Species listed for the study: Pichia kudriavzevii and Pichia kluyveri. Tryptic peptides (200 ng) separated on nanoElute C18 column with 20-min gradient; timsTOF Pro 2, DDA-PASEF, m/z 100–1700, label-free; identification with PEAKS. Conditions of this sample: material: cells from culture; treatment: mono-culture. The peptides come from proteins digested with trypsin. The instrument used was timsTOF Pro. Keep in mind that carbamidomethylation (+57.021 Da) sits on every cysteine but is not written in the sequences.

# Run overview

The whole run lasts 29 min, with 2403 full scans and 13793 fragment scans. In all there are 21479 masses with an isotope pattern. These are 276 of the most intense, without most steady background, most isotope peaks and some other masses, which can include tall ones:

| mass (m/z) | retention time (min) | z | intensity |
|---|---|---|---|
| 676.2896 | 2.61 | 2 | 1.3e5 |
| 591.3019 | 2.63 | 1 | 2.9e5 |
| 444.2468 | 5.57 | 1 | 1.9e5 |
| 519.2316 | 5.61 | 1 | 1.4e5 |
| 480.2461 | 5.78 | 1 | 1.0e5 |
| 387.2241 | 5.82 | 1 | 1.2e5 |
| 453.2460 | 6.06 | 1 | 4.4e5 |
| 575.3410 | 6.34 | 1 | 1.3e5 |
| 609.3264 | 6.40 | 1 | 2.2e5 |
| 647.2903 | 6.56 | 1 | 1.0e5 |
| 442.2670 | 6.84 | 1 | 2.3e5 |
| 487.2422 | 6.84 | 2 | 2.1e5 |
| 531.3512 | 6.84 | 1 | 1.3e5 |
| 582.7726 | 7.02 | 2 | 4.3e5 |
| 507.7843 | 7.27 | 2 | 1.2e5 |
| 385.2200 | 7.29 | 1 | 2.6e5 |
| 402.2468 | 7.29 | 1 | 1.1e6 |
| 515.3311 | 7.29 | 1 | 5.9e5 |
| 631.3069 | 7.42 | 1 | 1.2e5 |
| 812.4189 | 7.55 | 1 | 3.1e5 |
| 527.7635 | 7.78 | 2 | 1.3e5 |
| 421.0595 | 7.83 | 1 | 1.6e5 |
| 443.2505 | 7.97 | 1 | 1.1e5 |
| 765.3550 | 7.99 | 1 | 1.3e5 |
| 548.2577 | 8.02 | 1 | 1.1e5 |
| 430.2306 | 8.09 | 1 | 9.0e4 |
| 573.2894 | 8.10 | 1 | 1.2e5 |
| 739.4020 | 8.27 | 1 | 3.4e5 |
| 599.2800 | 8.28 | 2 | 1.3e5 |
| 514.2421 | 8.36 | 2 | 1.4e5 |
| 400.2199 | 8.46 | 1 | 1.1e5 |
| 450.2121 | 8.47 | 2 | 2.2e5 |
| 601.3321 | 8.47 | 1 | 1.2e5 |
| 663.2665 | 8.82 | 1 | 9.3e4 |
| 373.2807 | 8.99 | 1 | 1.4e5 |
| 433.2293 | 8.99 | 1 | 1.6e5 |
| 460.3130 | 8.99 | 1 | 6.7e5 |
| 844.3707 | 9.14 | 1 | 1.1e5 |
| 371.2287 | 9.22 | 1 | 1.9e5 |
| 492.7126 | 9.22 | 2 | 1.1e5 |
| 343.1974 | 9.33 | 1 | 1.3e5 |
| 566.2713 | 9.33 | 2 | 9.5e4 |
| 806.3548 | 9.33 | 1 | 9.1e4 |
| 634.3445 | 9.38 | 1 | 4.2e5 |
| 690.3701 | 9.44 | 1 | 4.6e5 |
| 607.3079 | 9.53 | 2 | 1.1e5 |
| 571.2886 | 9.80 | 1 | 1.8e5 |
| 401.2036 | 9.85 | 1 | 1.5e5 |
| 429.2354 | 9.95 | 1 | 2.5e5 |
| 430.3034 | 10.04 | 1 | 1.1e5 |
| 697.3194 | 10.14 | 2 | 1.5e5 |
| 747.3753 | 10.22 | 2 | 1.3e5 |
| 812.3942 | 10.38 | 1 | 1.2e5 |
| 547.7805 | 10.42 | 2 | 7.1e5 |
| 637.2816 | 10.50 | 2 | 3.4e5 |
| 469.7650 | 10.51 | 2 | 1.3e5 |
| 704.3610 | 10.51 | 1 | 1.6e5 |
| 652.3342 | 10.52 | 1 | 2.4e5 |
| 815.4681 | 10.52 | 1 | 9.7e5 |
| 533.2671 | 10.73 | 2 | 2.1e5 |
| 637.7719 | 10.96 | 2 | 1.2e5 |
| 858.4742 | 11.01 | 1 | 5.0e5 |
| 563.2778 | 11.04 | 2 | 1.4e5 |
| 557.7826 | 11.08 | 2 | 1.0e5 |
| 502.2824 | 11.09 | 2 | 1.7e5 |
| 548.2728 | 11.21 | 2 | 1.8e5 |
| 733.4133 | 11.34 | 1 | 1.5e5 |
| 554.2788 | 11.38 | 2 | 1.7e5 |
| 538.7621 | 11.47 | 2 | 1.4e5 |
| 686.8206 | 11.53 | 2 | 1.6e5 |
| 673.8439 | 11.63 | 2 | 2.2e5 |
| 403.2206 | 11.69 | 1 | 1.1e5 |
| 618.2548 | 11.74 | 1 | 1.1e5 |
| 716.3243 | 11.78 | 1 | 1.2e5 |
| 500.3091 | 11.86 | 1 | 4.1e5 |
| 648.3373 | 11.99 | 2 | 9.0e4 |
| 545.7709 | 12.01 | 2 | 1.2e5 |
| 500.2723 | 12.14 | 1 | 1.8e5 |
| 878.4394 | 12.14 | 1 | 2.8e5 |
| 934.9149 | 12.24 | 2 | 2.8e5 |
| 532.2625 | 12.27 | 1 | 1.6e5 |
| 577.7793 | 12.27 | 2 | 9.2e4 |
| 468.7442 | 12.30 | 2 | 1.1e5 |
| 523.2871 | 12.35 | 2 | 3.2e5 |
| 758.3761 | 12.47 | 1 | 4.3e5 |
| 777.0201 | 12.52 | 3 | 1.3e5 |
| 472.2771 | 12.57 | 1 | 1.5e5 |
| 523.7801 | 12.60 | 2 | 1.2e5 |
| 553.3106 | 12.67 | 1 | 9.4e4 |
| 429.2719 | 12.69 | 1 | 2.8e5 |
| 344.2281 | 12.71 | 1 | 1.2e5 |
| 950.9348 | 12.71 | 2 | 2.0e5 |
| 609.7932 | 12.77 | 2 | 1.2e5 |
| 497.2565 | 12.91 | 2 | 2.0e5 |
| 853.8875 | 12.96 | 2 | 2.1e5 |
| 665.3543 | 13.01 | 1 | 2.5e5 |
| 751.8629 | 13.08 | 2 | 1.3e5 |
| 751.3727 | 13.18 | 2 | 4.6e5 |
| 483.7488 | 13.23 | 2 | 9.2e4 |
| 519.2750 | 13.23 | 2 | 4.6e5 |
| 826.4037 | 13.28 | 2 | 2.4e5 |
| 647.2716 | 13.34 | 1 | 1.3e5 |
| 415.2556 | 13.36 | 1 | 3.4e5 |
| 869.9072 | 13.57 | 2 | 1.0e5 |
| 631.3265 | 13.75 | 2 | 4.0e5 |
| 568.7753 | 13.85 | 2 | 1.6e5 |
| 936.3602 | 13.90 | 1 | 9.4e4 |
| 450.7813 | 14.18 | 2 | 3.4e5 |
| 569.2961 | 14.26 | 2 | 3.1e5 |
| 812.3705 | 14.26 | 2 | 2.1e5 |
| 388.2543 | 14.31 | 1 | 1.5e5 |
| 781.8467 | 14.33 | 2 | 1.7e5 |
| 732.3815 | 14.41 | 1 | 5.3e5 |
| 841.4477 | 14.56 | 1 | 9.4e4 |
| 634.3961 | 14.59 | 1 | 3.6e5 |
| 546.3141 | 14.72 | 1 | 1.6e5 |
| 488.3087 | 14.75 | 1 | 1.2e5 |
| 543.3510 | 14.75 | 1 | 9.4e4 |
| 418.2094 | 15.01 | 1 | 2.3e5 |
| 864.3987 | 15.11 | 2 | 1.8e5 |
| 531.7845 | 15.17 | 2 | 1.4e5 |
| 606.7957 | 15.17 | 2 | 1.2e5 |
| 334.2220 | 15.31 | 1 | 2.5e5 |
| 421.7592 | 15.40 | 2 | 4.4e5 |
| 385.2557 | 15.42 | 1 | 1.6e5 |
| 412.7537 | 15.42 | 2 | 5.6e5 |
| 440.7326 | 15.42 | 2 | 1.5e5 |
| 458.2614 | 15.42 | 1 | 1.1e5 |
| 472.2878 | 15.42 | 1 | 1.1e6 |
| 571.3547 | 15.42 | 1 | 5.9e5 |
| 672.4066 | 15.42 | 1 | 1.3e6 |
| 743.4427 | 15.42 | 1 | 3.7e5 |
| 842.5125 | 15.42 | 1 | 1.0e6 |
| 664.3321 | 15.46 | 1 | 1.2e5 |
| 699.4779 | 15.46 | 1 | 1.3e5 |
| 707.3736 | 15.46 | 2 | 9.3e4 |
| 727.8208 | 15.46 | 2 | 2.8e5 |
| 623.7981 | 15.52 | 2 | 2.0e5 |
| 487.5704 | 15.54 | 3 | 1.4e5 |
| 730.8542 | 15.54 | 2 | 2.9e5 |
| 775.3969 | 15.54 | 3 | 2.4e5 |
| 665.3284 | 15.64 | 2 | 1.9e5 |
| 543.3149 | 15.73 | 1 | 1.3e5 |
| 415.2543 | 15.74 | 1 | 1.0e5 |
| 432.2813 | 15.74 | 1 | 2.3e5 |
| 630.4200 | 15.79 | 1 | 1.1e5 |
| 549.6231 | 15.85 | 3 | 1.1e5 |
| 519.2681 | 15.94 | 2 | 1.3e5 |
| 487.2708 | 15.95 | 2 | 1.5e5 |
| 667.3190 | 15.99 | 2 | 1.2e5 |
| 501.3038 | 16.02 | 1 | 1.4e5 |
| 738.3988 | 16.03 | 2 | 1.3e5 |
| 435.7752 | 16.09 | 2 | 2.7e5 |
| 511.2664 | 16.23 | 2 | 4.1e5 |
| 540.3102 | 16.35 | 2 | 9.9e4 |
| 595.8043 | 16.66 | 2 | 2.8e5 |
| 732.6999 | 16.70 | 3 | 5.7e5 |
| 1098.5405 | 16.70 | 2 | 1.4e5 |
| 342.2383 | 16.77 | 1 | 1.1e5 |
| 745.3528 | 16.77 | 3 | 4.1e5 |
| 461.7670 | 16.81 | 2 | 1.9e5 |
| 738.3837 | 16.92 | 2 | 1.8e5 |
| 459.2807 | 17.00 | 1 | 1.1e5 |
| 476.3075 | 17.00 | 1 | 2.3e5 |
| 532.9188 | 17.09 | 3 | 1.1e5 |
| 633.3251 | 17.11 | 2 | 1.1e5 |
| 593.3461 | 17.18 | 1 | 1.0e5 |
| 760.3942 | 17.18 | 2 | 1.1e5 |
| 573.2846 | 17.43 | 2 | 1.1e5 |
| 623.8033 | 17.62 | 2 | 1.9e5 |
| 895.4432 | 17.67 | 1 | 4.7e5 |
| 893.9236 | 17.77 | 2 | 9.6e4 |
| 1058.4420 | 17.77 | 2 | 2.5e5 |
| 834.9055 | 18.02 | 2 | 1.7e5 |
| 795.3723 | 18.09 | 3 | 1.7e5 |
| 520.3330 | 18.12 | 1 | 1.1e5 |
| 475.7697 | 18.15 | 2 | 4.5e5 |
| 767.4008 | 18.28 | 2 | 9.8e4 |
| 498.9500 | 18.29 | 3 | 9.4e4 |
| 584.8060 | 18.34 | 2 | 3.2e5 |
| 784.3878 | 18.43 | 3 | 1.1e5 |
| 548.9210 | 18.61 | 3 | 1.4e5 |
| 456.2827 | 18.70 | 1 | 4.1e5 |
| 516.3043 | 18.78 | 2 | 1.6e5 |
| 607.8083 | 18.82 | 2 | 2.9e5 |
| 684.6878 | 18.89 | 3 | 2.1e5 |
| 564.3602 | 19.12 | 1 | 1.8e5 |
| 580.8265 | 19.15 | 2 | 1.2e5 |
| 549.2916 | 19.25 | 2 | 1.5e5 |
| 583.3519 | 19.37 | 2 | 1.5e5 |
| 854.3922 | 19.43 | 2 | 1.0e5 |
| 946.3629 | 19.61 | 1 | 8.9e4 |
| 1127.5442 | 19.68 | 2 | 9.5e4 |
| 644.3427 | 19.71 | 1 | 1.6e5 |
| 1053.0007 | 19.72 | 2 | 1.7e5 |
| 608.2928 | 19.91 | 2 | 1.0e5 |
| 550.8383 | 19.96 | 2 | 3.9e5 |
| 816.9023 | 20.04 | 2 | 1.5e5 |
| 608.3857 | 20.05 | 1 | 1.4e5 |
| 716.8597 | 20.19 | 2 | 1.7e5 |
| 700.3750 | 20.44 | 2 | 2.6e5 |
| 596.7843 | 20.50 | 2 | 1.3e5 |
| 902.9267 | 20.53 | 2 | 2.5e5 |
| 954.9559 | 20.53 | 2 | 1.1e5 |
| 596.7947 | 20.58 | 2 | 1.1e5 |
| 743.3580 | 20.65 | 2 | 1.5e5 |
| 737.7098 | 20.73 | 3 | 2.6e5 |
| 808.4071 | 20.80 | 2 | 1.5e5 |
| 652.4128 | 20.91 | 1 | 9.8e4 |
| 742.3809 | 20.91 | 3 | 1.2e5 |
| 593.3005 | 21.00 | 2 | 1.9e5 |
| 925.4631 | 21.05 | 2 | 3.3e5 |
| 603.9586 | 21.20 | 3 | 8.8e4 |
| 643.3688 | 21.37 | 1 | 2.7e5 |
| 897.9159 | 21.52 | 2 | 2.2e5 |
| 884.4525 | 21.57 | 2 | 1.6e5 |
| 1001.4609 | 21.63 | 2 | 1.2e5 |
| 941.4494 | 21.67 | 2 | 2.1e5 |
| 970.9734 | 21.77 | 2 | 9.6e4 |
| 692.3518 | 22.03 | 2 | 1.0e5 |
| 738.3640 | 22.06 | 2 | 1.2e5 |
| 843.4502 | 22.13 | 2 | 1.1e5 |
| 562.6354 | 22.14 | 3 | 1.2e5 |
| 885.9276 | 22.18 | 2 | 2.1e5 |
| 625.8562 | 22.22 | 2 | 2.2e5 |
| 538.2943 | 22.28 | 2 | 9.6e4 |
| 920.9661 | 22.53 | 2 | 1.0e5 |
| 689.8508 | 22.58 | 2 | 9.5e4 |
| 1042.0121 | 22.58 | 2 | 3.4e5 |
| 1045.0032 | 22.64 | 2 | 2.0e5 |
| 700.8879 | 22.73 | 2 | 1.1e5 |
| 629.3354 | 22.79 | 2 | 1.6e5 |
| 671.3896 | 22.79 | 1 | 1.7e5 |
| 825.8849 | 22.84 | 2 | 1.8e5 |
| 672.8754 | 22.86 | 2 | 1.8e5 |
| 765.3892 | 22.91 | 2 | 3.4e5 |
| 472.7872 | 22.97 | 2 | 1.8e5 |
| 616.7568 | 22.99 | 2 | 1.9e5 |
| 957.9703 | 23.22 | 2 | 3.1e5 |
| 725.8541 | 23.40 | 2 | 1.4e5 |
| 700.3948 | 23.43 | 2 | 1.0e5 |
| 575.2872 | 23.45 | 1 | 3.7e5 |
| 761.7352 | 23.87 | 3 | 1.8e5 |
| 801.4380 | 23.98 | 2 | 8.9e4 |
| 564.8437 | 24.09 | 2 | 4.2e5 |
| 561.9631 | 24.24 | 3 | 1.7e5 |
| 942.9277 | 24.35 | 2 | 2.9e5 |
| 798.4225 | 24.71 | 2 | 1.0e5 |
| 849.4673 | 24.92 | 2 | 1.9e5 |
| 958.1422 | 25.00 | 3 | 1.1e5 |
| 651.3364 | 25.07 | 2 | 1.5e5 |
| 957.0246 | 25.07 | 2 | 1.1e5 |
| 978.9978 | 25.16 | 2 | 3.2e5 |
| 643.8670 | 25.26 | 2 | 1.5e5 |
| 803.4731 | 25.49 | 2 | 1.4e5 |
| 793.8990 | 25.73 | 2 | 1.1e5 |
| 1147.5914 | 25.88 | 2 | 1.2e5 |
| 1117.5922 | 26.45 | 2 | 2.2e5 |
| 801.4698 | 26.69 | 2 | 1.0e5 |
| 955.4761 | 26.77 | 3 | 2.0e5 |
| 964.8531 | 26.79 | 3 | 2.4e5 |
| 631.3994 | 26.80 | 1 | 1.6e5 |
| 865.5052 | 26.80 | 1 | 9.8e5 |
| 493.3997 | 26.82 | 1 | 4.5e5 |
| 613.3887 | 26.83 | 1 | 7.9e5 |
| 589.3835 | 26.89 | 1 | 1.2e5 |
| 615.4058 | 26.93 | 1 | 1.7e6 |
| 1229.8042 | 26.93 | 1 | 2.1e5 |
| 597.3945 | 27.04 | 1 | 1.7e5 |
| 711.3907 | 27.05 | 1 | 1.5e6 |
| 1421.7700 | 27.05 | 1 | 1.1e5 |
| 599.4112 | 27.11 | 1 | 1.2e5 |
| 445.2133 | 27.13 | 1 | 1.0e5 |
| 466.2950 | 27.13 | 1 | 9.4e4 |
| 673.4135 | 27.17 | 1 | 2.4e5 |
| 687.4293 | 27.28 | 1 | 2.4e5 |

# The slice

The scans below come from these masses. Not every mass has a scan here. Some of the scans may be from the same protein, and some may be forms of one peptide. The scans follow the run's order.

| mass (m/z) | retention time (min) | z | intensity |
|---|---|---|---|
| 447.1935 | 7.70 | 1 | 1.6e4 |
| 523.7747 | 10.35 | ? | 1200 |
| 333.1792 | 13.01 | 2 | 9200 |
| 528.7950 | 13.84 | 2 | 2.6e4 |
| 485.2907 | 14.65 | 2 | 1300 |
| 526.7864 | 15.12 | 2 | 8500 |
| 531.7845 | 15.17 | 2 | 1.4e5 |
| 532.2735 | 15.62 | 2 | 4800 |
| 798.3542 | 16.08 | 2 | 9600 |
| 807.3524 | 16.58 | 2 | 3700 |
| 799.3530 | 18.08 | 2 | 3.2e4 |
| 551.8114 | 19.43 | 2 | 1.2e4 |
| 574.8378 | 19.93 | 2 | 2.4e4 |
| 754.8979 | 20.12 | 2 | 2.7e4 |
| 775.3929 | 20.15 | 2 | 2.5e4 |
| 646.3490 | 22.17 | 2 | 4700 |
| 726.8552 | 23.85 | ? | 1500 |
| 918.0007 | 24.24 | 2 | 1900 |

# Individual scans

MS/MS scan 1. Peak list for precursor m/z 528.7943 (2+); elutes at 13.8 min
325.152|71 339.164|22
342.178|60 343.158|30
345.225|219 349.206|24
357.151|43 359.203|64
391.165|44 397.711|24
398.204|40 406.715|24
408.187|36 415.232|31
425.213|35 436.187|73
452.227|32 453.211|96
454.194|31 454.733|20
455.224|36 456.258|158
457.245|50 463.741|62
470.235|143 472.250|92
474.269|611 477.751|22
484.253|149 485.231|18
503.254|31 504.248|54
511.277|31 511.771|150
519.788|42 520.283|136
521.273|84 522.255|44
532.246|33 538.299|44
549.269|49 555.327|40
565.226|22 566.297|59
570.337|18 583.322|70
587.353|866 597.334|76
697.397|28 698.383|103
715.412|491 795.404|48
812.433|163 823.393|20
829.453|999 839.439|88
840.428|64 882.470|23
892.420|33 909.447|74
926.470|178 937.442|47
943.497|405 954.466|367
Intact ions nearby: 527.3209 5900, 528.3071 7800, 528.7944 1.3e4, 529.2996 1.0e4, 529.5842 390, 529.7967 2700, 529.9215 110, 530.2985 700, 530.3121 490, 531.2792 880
Candidates:
1. LNNQIEGIR (0.99)
Source protein: 3-phytase A (BOH78_5018, A0A1V2LFD4)
Ions assigned: 345.23: y3; 474.27: y4; 587.35: y5; 715.41: y6; 829.45: y7; 415.23: y7^2; 943.50: y8; 472.25: y8^2; 342.18: b3; 470.24: b4; 583.32: b5; 882.47: b8; 456.26: y4-18; 457.25: y4-17; 697.40: y6-18; 698.38: y6-17; 349.21: y6-18^2; 812.43: y7-17; 406.72: y7-17^2; 926.47: y8-17; 463.74: y8-17^2; 325.15: b3-17; 452.23: b4-18; 453.21: b4-17; 566.30: b5-17; 555.33: a5; 519.79: p-18^2; 520.28: p-17^2; 357.15: internal NNQ

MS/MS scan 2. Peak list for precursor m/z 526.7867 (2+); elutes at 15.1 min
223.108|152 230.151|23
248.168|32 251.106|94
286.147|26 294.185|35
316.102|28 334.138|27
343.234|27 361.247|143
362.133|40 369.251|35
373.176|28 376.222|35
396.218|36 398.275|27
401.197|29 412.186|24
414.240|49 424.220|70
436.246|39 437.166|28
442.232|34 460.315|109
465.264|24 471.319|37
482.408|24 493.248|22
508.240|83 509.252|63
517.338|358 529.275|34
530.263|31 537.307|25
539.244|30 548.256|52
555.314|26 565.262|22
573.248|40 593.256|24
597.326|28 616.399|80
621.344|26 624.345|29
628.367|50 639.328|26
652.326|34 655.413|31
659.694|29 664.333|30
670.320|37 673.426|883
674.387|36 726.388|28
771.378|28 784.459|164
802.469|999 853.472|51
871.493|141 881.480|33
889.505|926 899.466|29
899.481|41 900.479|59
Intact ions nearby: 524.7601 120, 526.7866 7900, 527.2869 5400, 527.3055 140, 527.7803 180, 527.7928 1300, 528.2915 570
Candidates:
1. YSEGVGVLTK (0.99)
Source protein: 3-phytase A (BOH78_5018, A0A1V2LFD4)
Ions assigned: 361.25: y3; 460.32: y4; 517.34: y5; 616.40: y6; 673.43: y7; 802.47: y8; 889.51: y9; 251.11: b2; 437.17: b4; 593.26: b6; 230.15: y2-18; 343.23: y3-18; 655.41: y7-18; 784.46: y8-18; 871.49: y9-18; 436.25: y9-18^2; 362.13: b3-18; 223.11: a2; 565.26: a6; 369.25: internal VGVL; 373.18: internal SEGV

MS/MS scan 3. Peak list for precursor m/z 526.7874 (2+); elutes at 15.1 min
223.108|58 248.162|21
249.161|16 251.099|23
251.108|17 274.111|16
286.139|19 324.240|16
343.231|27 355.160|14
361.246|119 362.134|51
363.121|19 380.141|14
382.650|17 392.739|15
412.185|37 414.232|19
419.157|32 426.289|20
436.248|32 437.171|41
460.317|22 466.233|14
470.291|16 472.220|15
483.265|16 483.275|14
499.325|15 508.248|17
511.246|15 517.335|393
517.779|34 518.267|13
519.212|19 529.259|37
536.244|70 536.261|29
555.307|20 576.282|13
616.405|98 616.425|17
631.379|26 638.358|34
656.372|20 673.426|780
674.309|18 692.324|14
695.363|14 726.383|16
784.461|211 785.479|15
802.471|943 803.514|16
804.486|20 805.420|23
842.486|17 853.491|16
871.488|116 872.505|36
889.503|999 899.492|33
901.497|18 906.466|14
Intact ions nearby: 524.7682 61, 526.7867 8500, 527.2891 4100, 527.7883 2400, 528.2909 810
The same precursor as scan 2 and at about the same time. The peaks in common include that scan's b4, y3, y4, y5, y6, y7, y8 and y9.
Candidates:
1. YSEGVGVLTK (0.99)
Source protein: 3-phytase A (BOH78_5018, A0A1V2LFD4)
Ions assigned: 248.16: y2; 361.25: y3; 460.32: y4; 517.34: y5; 616.41: y6; 673.43: y7; 802.47: y8; 889.50: y9; 251.10: b2; 380.14: b3; 437.17: b4; 536.24: b5; 692.32: b7; 805.42: b8; 906.47: b9; 343.23: y3-18; 499.33: y5-18; 784.46: y8-18; 392.74: y8-18^2; 871.49: y9-18; 436.25: y9-18^2; 362.13: b3-18; 419.16: b4-18; 674.31: b7-18; 223.11: a2; 517.78: p-18^2; 518.27: p-17^2; 286.14: internal EGV

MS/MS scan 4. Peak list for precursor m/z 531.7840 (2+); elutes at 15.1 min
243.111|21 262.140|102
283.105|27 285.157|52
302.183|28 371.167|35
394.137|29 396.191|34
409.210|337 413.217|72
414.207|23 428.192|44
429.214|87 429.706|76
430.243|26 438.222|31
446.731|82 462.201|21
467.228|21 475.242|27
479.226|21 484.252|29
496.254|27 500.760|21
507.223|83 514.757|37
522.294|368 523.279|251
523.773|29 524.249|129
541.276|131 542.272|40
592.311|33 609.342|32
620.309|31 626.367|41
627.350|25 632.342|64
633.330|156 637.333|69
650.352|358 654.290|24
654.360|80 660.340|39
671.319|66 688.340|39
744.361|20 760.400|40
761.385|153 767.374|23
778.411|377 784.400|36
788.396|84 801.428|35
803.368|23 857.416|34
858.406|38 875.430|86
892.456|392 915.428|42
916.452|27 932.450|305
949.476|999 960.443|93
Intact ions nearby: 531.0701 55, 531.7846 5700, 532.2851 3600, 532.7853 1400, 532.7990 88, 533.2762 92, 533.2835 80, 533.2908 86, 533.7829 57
Candidates:
1. LGNQQLFDK (0.99)
Source protein: 3-phytase A (BOH78_5018, A0A1V2LFD4)
Ions assigned: 262.14: y2; 409.21: y3; 522.29: y4; 650.35: y5; 778.41: y6; 892.46: y7; 446.73: y7^2; 949.48: y8; 475.24: y8^2; 285.16: b3; 413.22: b4; 541.28: b5; 654.36: b6; 801.43: b7; 916.45: b8; 632.34: y5-18; 633.33: y5-17; 760.40: y6-18; 761.39: y6-17; 875.43: y7-17; 438.22: y7-17^2; 932.45: y8-17; 396.19: b4-17; 524.25: b5-17; 637.33: b6-17; 784.40: b7-17; 626.37: a6; 243.11: internal NQ; 371.17: internal NQQ; 428.19: internal GNQQ; 484.25: internal NQQL

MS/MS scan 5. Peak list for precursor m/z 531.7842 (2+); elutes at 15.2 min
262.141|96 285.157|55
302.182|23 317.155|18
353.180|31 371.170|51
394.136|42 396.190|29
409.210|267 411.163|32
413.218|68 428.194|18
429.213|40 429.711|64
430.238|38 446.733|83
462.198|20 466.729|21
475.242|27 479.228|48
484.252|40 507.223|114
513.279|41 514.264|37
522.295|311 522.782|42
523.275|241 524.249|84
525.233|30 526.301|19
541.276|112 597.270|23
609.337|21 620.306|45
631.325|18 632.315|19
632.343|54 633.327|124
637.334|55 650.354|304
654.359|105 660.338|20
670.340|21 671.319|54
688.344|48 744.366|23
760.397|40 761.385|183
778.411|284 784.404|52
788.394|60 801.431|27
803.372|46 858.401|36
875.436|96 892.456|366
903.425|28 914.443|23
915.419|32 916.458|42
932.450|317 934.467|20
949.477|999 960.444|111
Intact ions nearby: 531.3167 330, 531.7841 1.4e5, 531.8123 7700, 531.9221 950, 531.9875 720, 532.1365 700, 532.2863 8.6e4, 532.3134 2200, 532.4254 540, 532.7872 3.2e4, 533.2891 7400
The same precursor as scan 4 and at about the same time. Recurring here: scan 4's y3, y4, y5, y6, y7, y7^2, y8 and y8^2.
Candidates:
1. LGNQQLFDK (0.99)
Source protein: 3-phytase A (BOH78_5018, A0A1V2LFD4)
Ions assigned: 262.14: y2; 409.21: y3; 522.30: y4; 650.35: y5; 778.41: y6; 892.46: y7; 446.73: y7^2; 949.48: y8; 475.24: y8^2; 285.16: b3; 413.22: b4; 541.28: b5; 654.36: b6; 801.43: b7; 916.46: b8; 632.34: y5-18; 633.33: y5-17; 760.40: y6-18; 761.39: y6-17; 875.44: y7-17; 932.45: y8-17; 466.73: y8-17^2; 396.19: b4-17; 524.25: b5-17; 637.33: b6-17; 784.40: b7-17; 513.28: a5; 522.78: p-18^2; 523.28: p-17^2; 371.17: internal NQQ; 428.19: internal GNQQ; 484.25: internal NQQL

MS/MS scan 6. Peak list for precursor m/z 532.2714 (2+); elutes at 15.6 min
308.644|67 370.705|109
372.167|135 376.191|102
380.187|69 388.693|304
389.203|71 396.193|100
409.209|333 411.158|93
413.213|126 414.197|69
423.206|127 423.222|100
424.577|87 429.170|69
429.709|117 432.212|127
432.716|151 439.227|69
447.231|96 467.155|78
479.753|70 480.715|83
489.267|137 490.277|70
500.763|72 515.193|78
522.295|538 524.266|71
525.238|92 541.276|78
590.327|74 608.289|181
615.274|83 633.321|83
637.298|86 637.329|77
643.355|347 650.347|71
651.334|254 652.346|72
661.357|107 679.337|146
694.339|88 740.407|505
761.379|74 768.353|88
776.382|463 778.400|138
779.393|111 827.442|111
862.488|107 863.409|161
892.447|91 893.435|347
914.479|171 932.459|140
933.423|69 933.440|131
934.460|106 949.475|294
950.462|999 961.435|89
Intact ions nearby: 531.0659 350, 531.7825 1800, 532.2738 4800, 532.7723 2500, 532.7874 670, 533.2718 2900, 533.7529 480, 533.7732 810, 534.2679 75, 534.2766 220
Candidates:
1. LGNQQ[+0.9840]LFDK (0.45)
2. LGNQ[+0.9840]QLFDK (0.25)
3. LGN[+0.9840]QQLFDK (0.15)
Source protein: 3-phytase A (BOH78_5018, A0A1V2LFD4)
Ions assigned (first sequence): 409.21: y3; 522.30: y4; 651.33: y5; 779.39: y6; 893.44: y7; 447.23: y7^2; 950.46: y8; 413.21: b4; 633.32: y5-18; 761.38: y6-18; 932.46: y8-18; 933.42: y8-17; 396.19: b4-17; 525.24: b5-17; 637.33: b6-18; 429.17: internal GNQQ[+0.9840]

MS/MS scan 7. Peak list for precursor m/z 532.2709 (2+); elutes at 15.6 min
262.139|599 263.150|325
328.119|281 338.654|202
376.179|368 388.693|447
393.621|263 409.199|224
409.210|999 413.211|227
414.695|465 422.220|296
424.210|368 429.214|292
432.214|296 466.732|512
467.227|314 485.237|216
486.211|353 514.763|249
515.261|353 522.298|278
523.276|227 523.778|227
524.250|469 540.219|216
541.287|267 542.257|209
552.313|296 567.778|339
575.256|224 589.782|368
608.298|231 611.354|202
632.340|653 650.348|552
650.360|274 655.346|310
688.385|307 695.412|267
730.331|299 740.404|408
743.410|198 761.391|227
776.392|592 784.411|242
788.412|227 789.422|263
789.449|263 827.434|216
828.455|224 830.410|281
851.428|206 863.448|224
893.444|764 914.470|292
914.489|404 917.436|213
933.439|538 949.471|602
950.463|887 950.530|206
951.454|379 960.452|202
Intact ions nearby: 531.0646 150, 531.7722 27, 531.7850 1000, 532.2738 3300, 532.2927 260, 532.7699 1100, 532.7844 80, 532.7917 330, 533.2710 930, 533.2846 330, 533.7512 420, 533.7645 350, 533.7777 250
Candidates:
1. LGN[+0.9840]QQLFDK (0.45)
2. LGNQ[+0.9840]QLFDK (0.40)
Source protein: 3-phytase A (BOH78_5018, A0A1V2LFD4)
Ions assigned (first sequence): 262.14: y2; 409.21: y3; 522.30: y4; 650.35: y5; 893.44: y7; 950.46: y8; 542.26: b5; 655.35: b6; 917.44: b8; 632.34: y5-18; 761.39: y6-17; 933.44: y8-17; 466.73: y8-18^2; 467.23: y8-17^2; 524.25: b5-18; 784.41: b7-18; 523.28: p-18^2; 485.24: internal N[+0.9840]QQL; 523.78: p-18^2 M+1

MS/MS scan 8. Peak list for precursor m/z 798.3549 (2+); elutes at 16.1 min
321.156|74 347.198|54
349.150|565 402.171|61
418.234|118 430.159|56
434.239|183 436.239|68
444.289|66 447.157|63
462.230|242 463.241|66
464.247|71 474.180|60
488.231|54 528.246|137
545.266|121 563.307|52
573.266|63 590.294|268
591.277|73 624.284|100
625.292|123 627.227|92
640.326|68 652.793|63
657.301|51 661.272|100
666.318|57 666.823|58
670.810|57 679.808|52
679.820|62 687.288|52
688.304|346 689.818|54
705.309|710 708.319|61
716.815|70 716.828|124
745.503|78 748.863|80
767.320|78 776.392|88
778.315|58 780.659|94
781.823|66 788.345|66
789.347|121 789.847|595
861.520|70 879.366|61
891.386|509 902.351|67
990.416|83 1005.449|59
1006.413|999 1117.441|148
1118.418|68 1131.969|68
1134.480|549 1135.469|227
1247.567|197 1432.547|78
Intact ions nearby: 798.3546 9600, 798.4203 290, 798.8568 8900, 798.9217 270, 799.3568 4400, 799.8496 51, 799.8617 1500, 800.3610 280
Candidates:
1. YGQLQDWNEDAEK (0.99)
Source protein: a variant or close relative of 3-phytase A (BOH78_5018, A0A1V2LFD4)
Ions assigned: 347.20: y3; 1006.41: y8; 1247.57: y10; 624.28: y10^2; 688.30: y11^2; 716.82: y12^2; 349.15: b3; 462.23: b4; 590.29: b5; 705.31: b6; 891.39: b7; 1005.45: b8; 1134.48: b9; 687.29: y6-18; 679.81: y11-17^2; 708.32: y12-17^2; 573.27: b5-17; 1117.44: b9-17; 1432.55: b12-17; 321.16: a3; 434.24: a4; 789.35: p-18^2; 789.85: p-17^2; 430.16: internal NEDA

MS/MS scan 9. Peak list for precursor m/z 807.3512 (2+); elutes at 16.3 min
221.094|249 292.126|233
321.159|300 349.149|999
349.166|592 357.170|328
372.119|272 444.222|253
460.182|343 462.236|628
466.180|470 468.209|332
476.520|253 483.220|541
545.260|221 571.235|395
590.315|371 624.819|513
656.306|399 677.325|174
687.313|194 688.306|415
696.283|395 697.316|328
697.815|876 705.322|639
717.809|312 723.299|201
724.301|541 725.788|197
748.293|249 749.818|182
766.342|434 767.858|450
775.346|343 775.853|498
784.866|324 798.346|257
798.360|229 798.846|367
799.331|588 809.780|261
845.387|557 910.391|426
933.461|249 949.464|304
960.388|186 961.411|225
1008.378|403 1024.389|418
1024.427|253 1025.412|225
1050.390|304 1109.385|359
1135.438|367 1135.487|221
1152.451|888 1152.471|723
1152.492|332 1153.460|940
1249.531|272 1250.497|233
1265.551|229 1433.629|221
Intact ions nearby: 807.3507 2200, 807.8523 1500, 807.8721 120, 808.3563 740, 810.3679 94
Candidates:
1. YGQLQDWNEDAM[+15.9949]K (0.99)
Source protein: 3-phytase A (BOH78_5018, A0A1V2LFD4)
Ions assigned: 723.30: y6; 1024.39: y8; 1152.47: y9; 1265.55: y10; 697.32: y11^2; 221.09: b2; 349.15: b3; 462.24: b4; 705.32: b6; 1249.53: b10; 545.26: y5-64; 1135.44: y9-17; 1433.63: y12-17; 444.22: b4-18; 687.31: b6-18; 688.31: b6-17; 321.16: a3; 677.33: a6; 798.35: p-18^2; 798.85: p-17^2

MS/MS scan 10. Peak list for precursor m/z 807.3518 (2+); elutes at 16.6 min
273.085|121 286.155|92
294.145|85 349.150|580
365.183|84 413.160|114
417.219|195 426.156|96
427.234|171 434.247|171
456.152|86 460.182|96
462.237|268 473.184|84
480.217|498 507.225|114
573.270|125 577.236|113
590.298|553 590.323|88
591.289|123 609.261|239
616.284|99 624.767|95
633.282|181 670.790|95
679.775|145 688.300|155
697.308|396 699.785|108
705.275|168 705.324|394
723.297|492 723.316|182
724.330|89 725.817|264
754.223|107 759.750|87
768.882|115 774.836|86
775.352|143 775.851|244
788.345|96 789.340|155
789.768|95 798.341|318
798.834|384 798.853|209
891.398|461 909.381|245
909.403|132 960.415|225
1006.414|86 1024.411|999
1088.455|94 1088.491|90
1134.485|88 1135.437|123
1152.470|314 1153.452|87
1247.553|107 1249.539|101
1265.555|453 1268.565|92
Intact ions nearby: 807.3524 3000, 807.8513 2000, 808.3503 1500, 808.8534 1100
Same precursor as scan 9 and at about the same time. Recurring here: scan 9's b3, b4, b6, y6, y8, y9, y10 and y11^2.
Candidates:
1. YGQLQDWNEDAM[+15.9949]K (0.99)
Source protein: 3-phytase A (BOH78_5018, A0A1V2LFD4)
Ions assigned: 294.15: y2; 365.18: y3; 480.22: y4; 609.26: y5; 723.30: y6; 909.38: y7; 1024.41: y8; 1152.47: y9; 1265.56: y10; 633.28: y10^2; 697.31: y11^2; 725.82: y12^2; 349.15: b3; 462.24: b4; 590.30: b5; 705.32: b6; 891.40: b7; 1134.49: b9; 705.28: y6-18; 960.42: y8-64; 1135.44: y9-17; 1247.55: y10-18; 624.77: y10-17^2; 573.27: b5-17; 688.30: b6-17; 775.35: p-64^2; 798.34: p-18^2; 798.83: p-17^2; 427.23: internal GQLQ; 775.85: p-64^2 M+1

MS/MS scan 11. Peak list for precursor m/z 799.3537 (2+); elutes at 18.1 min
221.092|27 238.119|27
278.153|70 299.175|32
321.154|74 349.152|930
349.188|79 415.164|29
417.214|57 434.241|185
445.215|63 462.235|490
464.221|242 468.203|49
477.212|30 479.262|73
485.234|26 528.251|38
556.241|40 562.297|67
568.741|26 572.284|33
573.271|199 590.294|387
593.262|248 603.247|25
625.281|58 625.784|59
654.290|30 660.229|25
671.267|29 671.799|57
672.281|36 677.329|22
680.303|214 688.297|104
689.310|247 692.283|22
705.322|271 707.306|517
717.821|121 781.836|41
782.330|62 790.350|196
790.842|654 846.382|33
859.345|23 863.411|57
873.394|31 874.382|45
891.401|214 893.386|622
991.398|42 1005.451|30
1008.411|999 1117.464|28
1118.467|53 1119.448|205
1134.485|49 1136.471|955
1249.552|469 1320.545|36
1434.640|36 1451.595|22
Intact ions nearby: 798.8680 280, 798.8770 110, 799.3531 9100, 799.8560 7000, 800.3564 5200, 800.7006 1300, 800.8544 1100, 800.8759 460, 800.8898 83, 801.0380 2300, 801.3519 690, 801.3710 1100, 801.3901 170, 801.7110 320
Compared with scan 9, the neutral mass is about 15.99 Da lighter. The peaks in common include that scan's b2, b3, b4 and b6. Moved by the same mass, divided by the ion's charge: scan 9's y6 to 707.31, y8 to 1008.41, y9 to 1136.47, y10 to 1249.55, y11^2 to 689.31.
Candidates:
1. YGQLQDWNEDAMK (0.99)
Source protein: 3-phytase A (BOH78_5018, A0A1V2LFD4)
Ions assigned: 278.15: y2; 349.19: y3; 464.22: y4; 593.26: y5; 707.31: y6; 893.39: y7; 1008.41: y8; 1136.47: y9; 568.74: y9^2; 1249.55: y10; 625.28: y10^2; 689.31: y11^2; 1434.64: y12; 717.82: y12^2; 221.09: b2; 349.15: b3; 462.24: b4; 590.29: b5; 705.32: b6; 891.40: b7; 1005.45: b8; 1134.49: b9; 1320.55: b11; 1451.60: b12; 1118.47: y9-18; 1119.45: y9-17; 680.30: y11-18^2; 445.22: b4-17; 572.28: b5-18; 573.27: b5-17; 688.30: b6-17; 873.39: b7-18; 874.38: b7-17; 1117.46: b9-17; 321.15: a3; 434.24: a4; 562.30: a5; 677.33: a6; 863.41: a7; 790.35: p-18^2; 790.84: p-17^2; 485.23: internal QLQD; 625.78: y10^2 M+1

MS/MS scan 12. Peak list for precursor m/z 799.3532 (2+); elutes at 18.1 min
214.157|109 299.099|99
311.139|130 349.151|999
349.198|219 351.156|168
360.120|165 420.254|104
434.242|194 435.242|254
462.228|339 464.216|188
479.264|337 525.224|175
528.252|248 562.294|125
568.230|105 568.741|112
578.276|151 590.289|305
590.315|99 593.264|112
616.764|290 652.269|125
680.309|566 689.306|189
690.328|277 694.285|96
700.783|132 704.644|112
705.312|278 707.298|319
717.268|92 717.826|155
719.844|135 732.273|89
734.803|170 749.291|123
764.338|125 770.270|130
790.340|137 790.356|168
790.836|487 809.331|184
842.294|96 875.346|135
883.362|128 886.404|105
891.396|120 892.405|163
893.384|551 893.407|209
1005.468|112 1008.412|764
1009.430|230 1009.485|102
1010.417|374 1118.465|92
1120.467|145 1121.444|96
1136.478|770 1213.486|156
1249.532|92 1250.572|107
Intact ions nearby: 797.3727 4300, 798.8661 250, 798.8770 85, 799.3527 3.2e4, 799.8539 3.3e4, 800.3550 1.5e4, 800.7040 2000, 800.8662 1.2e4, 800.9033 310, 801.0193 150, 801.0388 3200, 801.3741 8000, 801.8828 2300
The same precursor as scan 11 and at about the same time. Recurring here: that scan's y5, y6, y7, y8, y9, y9^2, y11^2 and y12^2.
Candidates:
1. YGQLQDWNEDAMK (0.99)
Source protein: 3-phytase A (BOH78_5018, A0A1V2LFD4)
Ions assigned: 464.22: y4; 593.26: y5; 707.30: y6; 893.38: y7; 1008.41: y8; 1136.48: y9; 568.74: y9^2; 689.31: y11^2; 717.83: y12^2; 349.15: b3; 462.23: b4; 590.29: b5; 705.31: b6; 891.40: b7; 1249.53: b10; 1118.47: y9-18; 616.76: y10-17^2; 680.31: y11-18^2; 434.24: a4; 790.34: p-18^2; 790.84: p-17^2

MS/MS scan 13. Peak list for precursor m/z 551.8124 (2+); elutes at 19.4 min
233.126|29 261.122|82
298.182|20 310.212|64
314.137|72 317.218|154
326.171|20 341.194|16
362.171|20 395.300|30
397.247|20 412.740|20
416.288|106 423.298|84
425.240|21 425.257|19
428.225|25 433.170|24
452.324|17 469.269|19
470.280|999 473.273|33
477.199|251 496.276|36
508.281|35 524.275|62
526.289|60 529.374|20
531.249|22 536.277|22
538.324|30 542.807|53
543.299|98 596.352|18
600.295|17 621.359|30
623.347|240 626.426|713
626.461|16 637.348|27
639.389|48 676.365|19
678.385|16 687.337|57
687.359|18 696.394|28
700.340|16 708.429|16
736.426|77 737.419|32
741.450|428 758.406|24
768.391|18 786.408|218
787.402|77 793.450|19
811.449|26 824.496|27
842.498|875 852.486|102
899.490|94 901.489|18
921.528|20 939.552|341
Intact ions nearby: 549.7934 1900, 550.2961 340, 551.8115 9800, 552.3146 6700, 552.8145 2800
Candidates:
1. YPTDPLVIGK (0.99)
Source protein: a variant or close relative of 3-phytase A (BOH78_5018, A0A1V2LFD4)
Ions assigned: 317.22: y3; 416.29: y4; 529.37: y5; 626.43: y6; 741.45: y7; 842.50: y8; 939.55: y9; 470.28: y9^2; 261.12: b2; 362.17: b3; 477.20: b4; 687.34: b6; 786.41: b7; 899.49: b8; 824.50: y8-18; 768.39: b7-18; 233.13: a2; 758.41: a7; 542.81: p-18^2; 543.30: p-17^2; 310.21: internal PLV; 314.14: internal PTD; 326.17: internal DPL; 423.30: internal PLVI; 425.24: internal DPLV; 524.28: internal PTDPL

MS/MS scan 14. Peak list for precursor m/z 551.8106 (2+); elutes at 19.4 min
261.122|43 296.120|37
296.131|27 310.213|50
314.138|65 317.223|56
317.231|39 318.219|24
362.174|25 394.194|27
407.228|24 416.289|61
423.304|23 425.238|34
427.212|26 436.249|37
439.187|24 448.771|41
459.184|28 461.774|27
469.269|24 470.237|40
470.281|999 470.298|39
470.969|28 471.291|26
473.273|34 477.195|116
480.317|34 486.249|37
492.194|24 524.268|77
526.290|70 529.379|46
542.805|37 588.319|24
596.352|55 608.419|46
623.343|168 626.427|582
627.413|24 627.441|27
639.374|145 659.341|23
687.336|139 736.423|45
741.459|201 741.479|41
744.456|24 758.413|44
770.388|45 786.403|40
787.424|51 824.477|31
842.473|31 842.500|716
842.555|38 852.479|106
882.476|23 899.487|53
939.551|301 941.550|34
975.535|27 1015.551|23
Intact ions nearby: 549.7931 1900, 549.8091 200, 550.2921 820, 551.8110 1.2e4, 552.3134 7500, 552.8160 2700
Same precursor as scan 13 and at about the same time. Recurring here: scan 13's y3, y4, y5, y6, y7, y8, y9 and y9^2.
Candidates:
1. YPTDPLVIGK (0.99)
Source protein: a variant or close relative of 3-phytase A (BOH78_5018, A0A1V2LFD4)
Ions assigned: 317.22: y3; 416.29: y4; 529.38: y5; 626.43: y6; 741.46: y7; 842.50: y8; 939.55: y9; 470.28: y9^2; 261.12: b2; 362.17: b3; 477.20: b4; 687.34: b6; 786.40: b7; 899.49: b8; 824.48: y8-18; 461.77: y9-17^2; 459.18: b4-18; 659.34: a6; 758.41: a7; 542.81: p-18^2; 310.21: internal PLV; 314.14: internal PTD; 425.24: internal DPLV; 480.32: internal PLVIG; 623.34: internal PTDPLV

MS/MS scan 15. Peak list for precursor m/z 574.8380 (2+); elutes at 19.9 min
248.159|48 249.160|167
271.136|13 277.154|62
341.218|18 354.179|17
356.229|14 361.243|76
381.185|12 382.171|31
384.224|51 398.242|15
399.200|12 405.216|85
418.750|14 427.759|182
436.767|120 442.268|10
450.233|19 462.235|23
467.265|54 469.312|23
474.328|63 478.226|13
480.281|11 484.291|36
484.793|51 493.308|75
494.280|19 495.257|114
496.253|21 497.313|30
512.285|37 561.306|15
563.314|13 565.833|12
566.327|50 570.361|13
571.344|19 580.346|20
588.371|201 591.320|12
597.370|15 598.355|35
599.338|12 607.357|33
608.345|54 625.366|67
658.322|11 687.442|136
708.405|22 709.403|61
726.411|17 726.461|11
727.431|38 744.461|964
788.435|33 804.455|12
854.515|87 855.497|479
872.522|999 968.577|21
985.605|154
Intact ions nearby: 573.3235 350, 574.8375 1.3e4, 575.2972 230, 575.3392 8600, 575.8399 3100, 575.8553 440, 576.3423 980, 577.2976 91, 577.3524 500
Candidates:
1. YLQGVNILTK (0.99)
Source protein: a variant or close relative of 3-phytase A (BOH78_5018, A0A1V2LFD4)
Ions assigned: 248.16: y2; 361.24: y3; 474.33: y4; 588.37: y5; 687.44: y6; 744.46: y7; 872.52: y8; 436.77: y8^2; 985.61: y9; 493.31: y9^2; 277.15: b2; 405.22: b3; 462.24: b4; 561.31: b5; 788.44: b7; 570.36: y5-18; 571.34: y5-17; 726.46: y7-18; 727.43: y7-17; 854.52: y8-18; 855.50: y8-17; 427.76: y8-18^2; 968.58: y9-17; 484.29: y9-18^2; 484.79: y9-17^2; 658.32: b6-17; 249.16: a2; 565.83: p-18^2; 566.33: p-17^2; 341.22: internal NIL; 384.22: internal GVNI; 398.24: internal LQGV; 399.20: internal QGVN; 442.27: internal NILT

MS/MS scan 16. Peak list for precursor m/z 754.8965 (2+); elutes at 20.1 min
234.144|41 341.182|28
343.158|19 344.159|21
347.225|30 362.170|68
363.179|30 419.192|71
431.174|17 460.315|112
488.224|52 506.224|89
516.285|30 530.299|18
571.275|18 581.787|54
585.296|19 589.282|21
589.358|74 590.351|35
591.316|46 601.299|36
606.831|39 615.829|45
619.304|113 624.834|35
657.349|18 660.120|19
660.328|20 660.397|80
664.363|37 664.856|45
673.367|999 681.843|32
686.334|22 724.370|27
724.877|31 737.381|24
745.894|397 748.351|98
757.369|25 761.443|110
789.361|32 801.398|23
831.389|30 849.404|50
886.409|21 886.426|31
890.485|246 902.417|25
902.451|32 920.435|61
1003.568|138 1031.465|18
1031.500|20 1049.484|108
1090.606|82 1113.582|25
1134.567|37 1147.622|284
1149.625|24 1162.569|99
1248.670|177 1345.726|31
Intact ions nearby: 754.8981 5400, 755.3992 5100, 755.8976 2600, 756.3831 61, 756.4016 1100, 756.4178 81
Candidates:
1. YPTGSIETAELLSK (0.99)
Source protein: 3-phytase A (BOH78_5018, A0A1V2LFD4)
Ions assigned: 234.14: y2; 347.23: y3; 460.32: y4; 589.36: y5; 660.40: y6; 761.44: y7; 890.49: y8; 1003.57: y9; 1090.61: y10; 1147.62: y11; 1248.67: y12; 624.83: y12^2; 1345.73: y13; 673.37: y13^2; 362.17: b3; 419.19: b4; 506.22: b5; 619.30: b6; 748.35: b7; 849.40: b8; 920.44: b9; 1049.48: b10; 1162.57: b11; 615.83: y12-18^2; 664.36: y13-18^2; 664.86: y13-17^2; 344.16: b3-18; 488.22: b5-18; 601.30: b6-18; 831.39: b8-18; 902.42: b9-18; 1031.47: b10-18; 591.32: a6; 1134.57: a11; 745.89: p-18^2; 431.17: internal ETAE

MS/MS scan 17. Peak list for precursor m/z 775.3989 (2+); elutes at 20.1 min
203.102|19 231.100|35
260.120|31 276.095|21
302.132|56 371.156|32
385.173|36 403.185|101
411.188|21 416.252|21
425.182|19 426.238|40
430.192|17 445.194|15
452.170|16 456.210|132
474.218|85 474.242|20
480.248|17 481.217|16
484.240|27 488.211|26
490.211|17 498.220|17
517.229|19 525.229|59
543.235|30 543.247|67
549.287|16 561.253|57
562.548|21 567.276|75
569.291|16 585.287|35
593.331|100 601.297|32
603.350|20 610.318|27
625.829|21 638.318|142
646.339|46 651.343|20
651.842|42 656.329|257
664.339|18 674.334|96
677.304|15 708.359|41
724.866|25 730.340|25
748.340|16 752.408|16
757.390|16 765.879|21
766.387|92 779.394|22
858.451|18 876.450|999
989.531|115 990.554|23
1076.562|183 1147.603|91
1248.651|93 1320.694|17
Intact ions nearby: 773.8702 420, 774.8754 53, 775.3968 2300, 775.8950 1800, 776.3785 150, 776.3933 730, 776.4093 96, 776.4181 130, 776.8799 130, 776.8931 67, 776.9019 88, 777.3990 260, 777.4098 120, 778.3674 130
Candidates:
1. TEATASIPADGFLEK (0.90)
Source protein: a variant or close relative of 3-phytase A (BOH78_5018, A0A1V2LFD4)
Ions assigned: 593.33: y5; 708.36: y6; 779.39: y7; 876.45: y8; 989.53: y9; 1076.56: y10; 1147.60: y11; 1248.65: y12; 724.87: y14^2; 231.10: b2; 302.13: b3; 403.19: b4; 474.22: b5; 561.25: b6; 674.33: b7; 858.45: y8-18; 651.34: y13-18^2; 651.84: y13-17^2; 385.17: b4-18; 456.21: b5-18; 543.24: b6-18; 656.33: b7-18; 203.10: a2; 646.34: a7; 766.39: p-18^2; 601.30: internal PADGFL

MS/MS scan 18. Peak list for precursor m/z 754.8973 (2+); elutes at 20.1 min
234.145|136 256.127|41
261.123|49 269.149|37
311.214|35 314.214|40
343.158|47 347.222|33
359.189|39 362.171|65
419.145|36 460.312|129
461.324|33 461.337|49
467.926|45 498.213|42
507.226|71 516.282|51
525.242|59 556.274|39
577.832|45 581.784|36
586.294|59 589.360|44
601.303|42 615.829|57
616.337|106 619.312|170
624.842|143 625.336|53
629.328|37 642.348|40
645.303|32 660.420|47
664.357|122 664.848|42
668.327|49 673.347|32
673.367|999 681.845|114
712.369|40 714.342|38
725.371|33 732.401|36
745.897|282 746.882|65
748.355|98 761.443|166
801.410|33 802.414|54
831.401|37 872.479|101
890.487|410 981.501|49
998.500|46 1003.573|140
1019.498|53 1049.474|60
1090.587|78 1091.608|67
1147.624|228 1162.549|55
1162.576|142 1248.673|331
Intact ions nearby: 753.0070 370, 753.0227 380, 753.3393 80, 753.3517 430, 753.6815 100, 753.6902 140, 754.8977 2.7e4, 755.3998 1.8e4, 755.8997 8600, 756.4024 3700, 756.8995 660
The same precursor as scan 16 and at about the same time. The peaks in common include scan 16's y7, y8, y9, y10, y11, y12, y12^2 and y13^2.
Candidates:
1. YPTGSIETAELLSK (0.99)
Source protein: 3-phytase A (BOH78_5018, A0A1V2LFD4)
Ions assigned: 234.15: y2; 460.31: y4; 589.36: y5; 761.44: y7; 890.49: y8; 1003.57: y9; 1090.59: y10; 1147.62: y11; 1248.67: y12; 624.84: y12^2; 673.37: y13^2; 261.12: b2; 362.17: b3; 619.31: b6; 748.36: b7; 1049.47: b10; 1162.55: b11; 872.48: y8-18; 615.83: y12-18^2; 664.36: y13-18^2; 664.85: y13-17^2; 601.30: b6-18; 831.40: b8-18; 745.90: p-18^2

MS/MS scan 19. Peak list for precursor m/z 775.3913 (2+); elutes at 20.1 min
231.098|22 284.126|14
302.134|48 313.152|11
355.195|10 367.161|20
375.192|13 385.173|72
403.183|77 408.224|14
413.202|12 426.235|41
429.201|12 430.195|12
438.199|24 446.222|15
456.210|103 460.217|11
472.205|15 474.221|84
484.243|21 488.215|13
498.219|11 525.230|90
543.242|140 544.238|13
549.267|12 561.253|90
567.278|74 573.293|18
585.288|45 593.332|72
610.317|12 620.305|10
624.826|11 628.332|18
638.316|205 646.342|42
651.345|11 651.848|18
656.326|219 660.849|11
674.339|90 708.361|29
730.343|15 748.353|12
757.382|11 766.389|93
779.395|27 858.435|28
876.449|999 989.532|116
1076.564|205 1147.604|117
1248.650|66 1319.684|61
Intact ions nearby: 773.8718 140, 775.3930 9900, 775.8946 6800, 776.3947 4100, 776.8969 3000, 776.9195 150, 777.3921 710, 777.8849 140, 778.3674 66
The same precursor as scan 17 and at about the same time. Shared peaks include scan 17's y5, y6, y7, y8, y9, y10, y11 and y12.
Candidates:
1. TEATASIPADGFLEK (0.99)
Source protein: a variant or close relative of 3-phytase A (BOH78_5018, A0A1V2LFD4)
Ions assigned: 593.33: y5; 708.36: y6; 779.40: y7; 876.45: y8; 989.53: y9; 1076.56: y10; 1147.60: y11; 1248.65: y12; 624.83: y12^2; 1319.68: y13; 231.10: b2; 302.13: b3; 403.18: b4; 474.22: b5; 561.25: b6; 674.34: b7; 858.44: y8-18; 651.35: y13-18^2; 284.13: b3-18; 385.17: b4-18; 456.21: b5-18; 543.24: b6-18; 656.33: b7-18; 646.34: a7; 766.39: p-18^2; 488.22: internal PADGF

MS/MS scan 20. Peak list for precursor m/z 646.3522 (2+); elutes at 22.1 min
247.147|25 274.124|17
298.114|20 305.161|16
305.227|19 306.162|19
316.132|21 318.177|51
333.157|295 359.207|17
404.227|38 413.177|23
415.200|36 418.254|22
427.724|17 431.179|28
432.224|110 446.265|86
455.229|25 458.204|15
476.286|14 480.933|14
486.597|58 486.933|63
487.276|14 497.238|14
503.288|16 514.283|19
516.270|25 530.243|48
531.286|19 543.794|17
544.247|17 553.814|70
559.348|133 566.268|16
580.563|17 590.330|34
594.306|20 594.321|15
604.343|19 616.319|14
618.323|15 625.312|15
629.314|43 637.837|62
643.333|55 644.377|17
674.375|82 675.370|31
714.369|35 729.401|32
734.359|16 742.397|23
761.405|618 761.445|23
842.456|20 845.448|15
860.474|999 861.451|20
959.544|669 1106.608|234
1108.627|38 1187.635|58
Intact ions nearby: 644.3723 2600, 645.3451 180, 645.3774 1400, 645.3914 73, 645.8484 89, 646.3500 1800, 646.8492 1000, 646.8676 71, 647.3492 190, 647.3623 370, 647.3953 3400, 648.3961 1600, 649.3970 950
Candidates:
1. NAFVVSDLDIAK (0.99)
Source protein: Alanine--tRNA ligase (ALA1, A0A099P4F1)
Ions assigned: 446.27: y4; 559.35: y5; 674.38: y6; 761.41: y7; 860.47: y8; 959.54: y9; 1106.61: y10; 553.81: y10^2; 333.16: b3; 432.22: b4; 531.29: b5; 618.32: b6; 842.46: y8-18; 316.13: b3-17; 415.20: b4-17; 305.16: a3; 404.23: a4; 590.33: a6; 637.84: p-17^2; 247.15: internal FV; 431.18: internal SDLD

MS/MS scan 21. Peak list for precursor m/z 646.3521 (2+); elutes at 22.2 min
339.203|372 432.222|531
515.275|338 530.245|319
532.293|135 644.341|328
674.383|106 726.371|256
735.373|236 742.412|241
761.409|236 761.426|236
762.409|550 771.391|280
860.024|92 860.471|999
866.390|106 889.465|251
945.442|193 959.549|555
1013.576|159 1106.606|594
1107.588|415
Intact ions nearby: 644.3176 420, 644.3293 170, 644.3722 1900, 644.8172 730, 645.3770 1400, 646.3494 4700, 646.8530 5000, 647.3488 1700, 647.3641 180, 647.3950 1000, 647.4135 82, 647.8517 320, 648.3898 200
Same precursor as scan 20 and at about the same time. Shared peaks include that scan's b4, y6, y7, y8, y9 and y10.
Candidates:
1. NAFVVSDLDIAK (0.90)
Source protein: Alanine--tRNA ligase (ALA1, A0A099P4F1)
Ions assigned: 674.38: y6; 761.41: y7; 860.47: y8; 959.55: y9; 1106.61: y10; 432.22: b4

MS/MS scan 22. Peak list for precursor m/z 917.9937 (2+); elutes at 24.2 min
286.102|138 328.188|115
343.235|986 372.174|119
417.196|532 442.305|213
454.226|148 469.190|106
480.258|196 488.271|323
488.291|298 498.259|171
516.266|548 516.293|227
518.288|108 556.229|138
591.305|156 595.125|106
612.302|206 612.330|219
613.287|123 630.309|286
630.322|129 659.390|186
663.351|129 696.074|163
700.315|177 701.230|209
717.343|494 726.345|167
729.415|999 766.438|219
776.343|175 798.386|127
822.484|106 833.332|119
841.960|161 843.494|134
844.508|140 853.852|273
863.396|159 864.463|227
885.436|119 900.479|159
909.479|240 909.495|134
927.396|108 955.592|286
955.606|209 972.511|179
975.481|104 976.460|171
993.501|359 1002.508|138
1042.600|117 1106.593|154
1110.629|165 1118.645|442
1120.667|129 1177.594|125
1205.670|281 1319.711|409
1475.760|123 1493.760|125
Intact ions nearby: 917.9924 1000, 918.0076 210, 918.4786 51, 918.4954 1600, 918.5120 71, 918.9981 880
Candidates:
1. STDIVNSYILAESVPVK (0.99)
Source protein: Alanine--tRNA ligase (ALA1, A0A099P4F1)
Ions assigned: 343.24: y3; 442.31: y4; 729.42: y7; 955.59: y9; 1118.65: y10; 1205.67: y11; 1319.71: y12; 766.44: y14^2; 417.20: b4; 516.27: b5; 630.31: b6; 717.34: b7; 993.50: b9; 1106.59: b10; 1177.59: b11; 286.10: b3-18; 498.26: b5-18; 612.30: b6-18; 613.29: b6-17; 700.32: b7-17; 975.48: b9-18; 976.46: b9-17; 488.27: a5; 909.48: p-17^2; 328.19: internal DIV

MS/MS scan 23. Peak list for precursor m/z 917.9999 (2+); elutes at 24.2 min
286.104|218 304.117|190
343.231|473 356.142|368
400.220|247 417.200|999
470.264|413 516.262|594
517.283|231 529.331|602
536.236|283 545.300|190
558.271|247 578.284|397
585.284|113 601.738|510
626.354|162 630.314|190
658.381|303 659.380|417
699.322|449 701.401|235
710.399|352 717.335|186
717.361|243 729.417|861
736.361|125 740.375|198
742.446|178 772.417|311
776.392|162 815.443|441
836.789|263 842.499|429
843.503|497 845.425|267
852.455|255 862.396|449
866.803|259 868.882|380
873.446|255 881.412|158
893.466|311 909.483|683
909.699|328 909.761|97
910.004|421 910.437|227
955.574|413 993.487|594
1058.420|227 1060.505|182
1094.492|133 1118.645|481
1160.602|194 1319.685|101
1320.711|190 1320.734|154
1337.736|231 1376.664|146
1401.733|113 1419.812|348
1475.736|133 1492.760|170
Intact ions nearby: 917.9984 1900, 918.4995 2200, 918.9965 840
Same precursor as scan 22 and at about the same time. Shared peaks include that scan's b5, b6, b7, b9, y3, y7, y9 and y10.
Candidates:
1. STDIVNSYILAESVPVK (0.99)
Source protein: Alanine--tRNA ligase (ALA1, A0A099P4F1)
Ions assigned: 343.23: y3; 529.33: y5; 658.38: y6; 729.42: y7; 842.50: y8; 955.57: y9; 1118.65: y10; 304.12: b3; 417.20: b4; 516.26: b5; 630.31: b6; 717.34: b7; 993.49: b9; 1492.76: b14; 815.44: y15-17^2; 286.10: b3-18; 699.32: b7-18; 862.40: b8-18; 1160.60: b11-17; 1376.66: b13-17; 1475.74: b14-17; 909.48: p-17^2

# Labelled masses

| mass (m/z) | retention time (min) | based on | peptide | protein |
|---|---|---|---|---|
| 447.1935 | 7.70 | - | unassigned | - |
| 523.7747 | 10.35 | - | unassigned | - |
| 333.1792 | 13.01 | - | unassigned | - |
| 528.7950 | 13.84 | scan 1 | LNNQIEGIR | 3-phytase A (A0A1V2LFD4) |
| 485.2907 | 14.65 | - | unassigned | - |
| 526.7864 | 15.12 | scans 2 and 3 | YSEGVGVLTK | 3-phytase A (A0A1V2LFD4) |
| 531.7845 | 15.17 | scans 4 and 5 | LGNQQLFDK | 3-phytase A (A0A1V2LFD4) |
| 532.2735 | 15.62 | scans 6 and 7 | LGN[+0.9840]QQLFDK (site uncertain) | 3-phytase A (A0A1V2LFD4) |
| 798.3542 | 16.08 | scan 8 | YGQLQDWNEDAEK | a variant or close relative of 3-phytase A (A0A1V2LFD4) |
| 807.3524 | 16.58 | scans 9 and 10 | YGQLQDWNEDAM[+15.9949]K | 3-phytase A (A0A1V2LFD4) |
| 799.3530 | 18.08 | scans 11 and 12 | YGQLQDWNEDAMK | 3-phytase A (A0A1V2LFD4) |
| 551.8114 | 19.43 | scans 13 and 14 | YPTDPLVIGK | a variant or close relative of 3-phytase A (A0A1V2LFD4) |
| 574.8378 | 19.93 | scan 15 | YLQGVNILTK | a variant or close relative of 3-phytase A (A0A1V2LFD4) |
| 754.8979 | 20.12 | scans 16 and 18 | YPTGSIETAELLSK | 3-phytase A (A0A1V2LFD4) |
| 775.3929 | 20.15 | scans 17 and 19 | TEATASIPADGFLEK | a variant or close relative of 3-phytase A (A0A1V2LFD4) |
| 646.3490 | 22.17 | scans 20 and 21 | NAFVVSDLDIAK | ALA1 |
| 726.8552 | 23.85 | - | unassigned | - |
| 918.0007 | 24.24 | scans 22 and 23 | STDIVNSYILAESVPVK | ALA1 |

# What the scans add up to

- Scans 1, 2, 3, 4, 5, 6, 7, 8, 9, 10, 11, 12, 13, 14, 15, 16, 17, 18 and 19: 9 peptides of 3-phytase A (BOH78_5018, A0A1V2LFD4) or of its close relatives.
- Scans 20, 21, 22 and 23: 2 peptides of Alanine--tRNA ligase (ALA1, A0A099P4F1). These scans cover residues 986-1002 and 1207-1218 of its 1474 residues.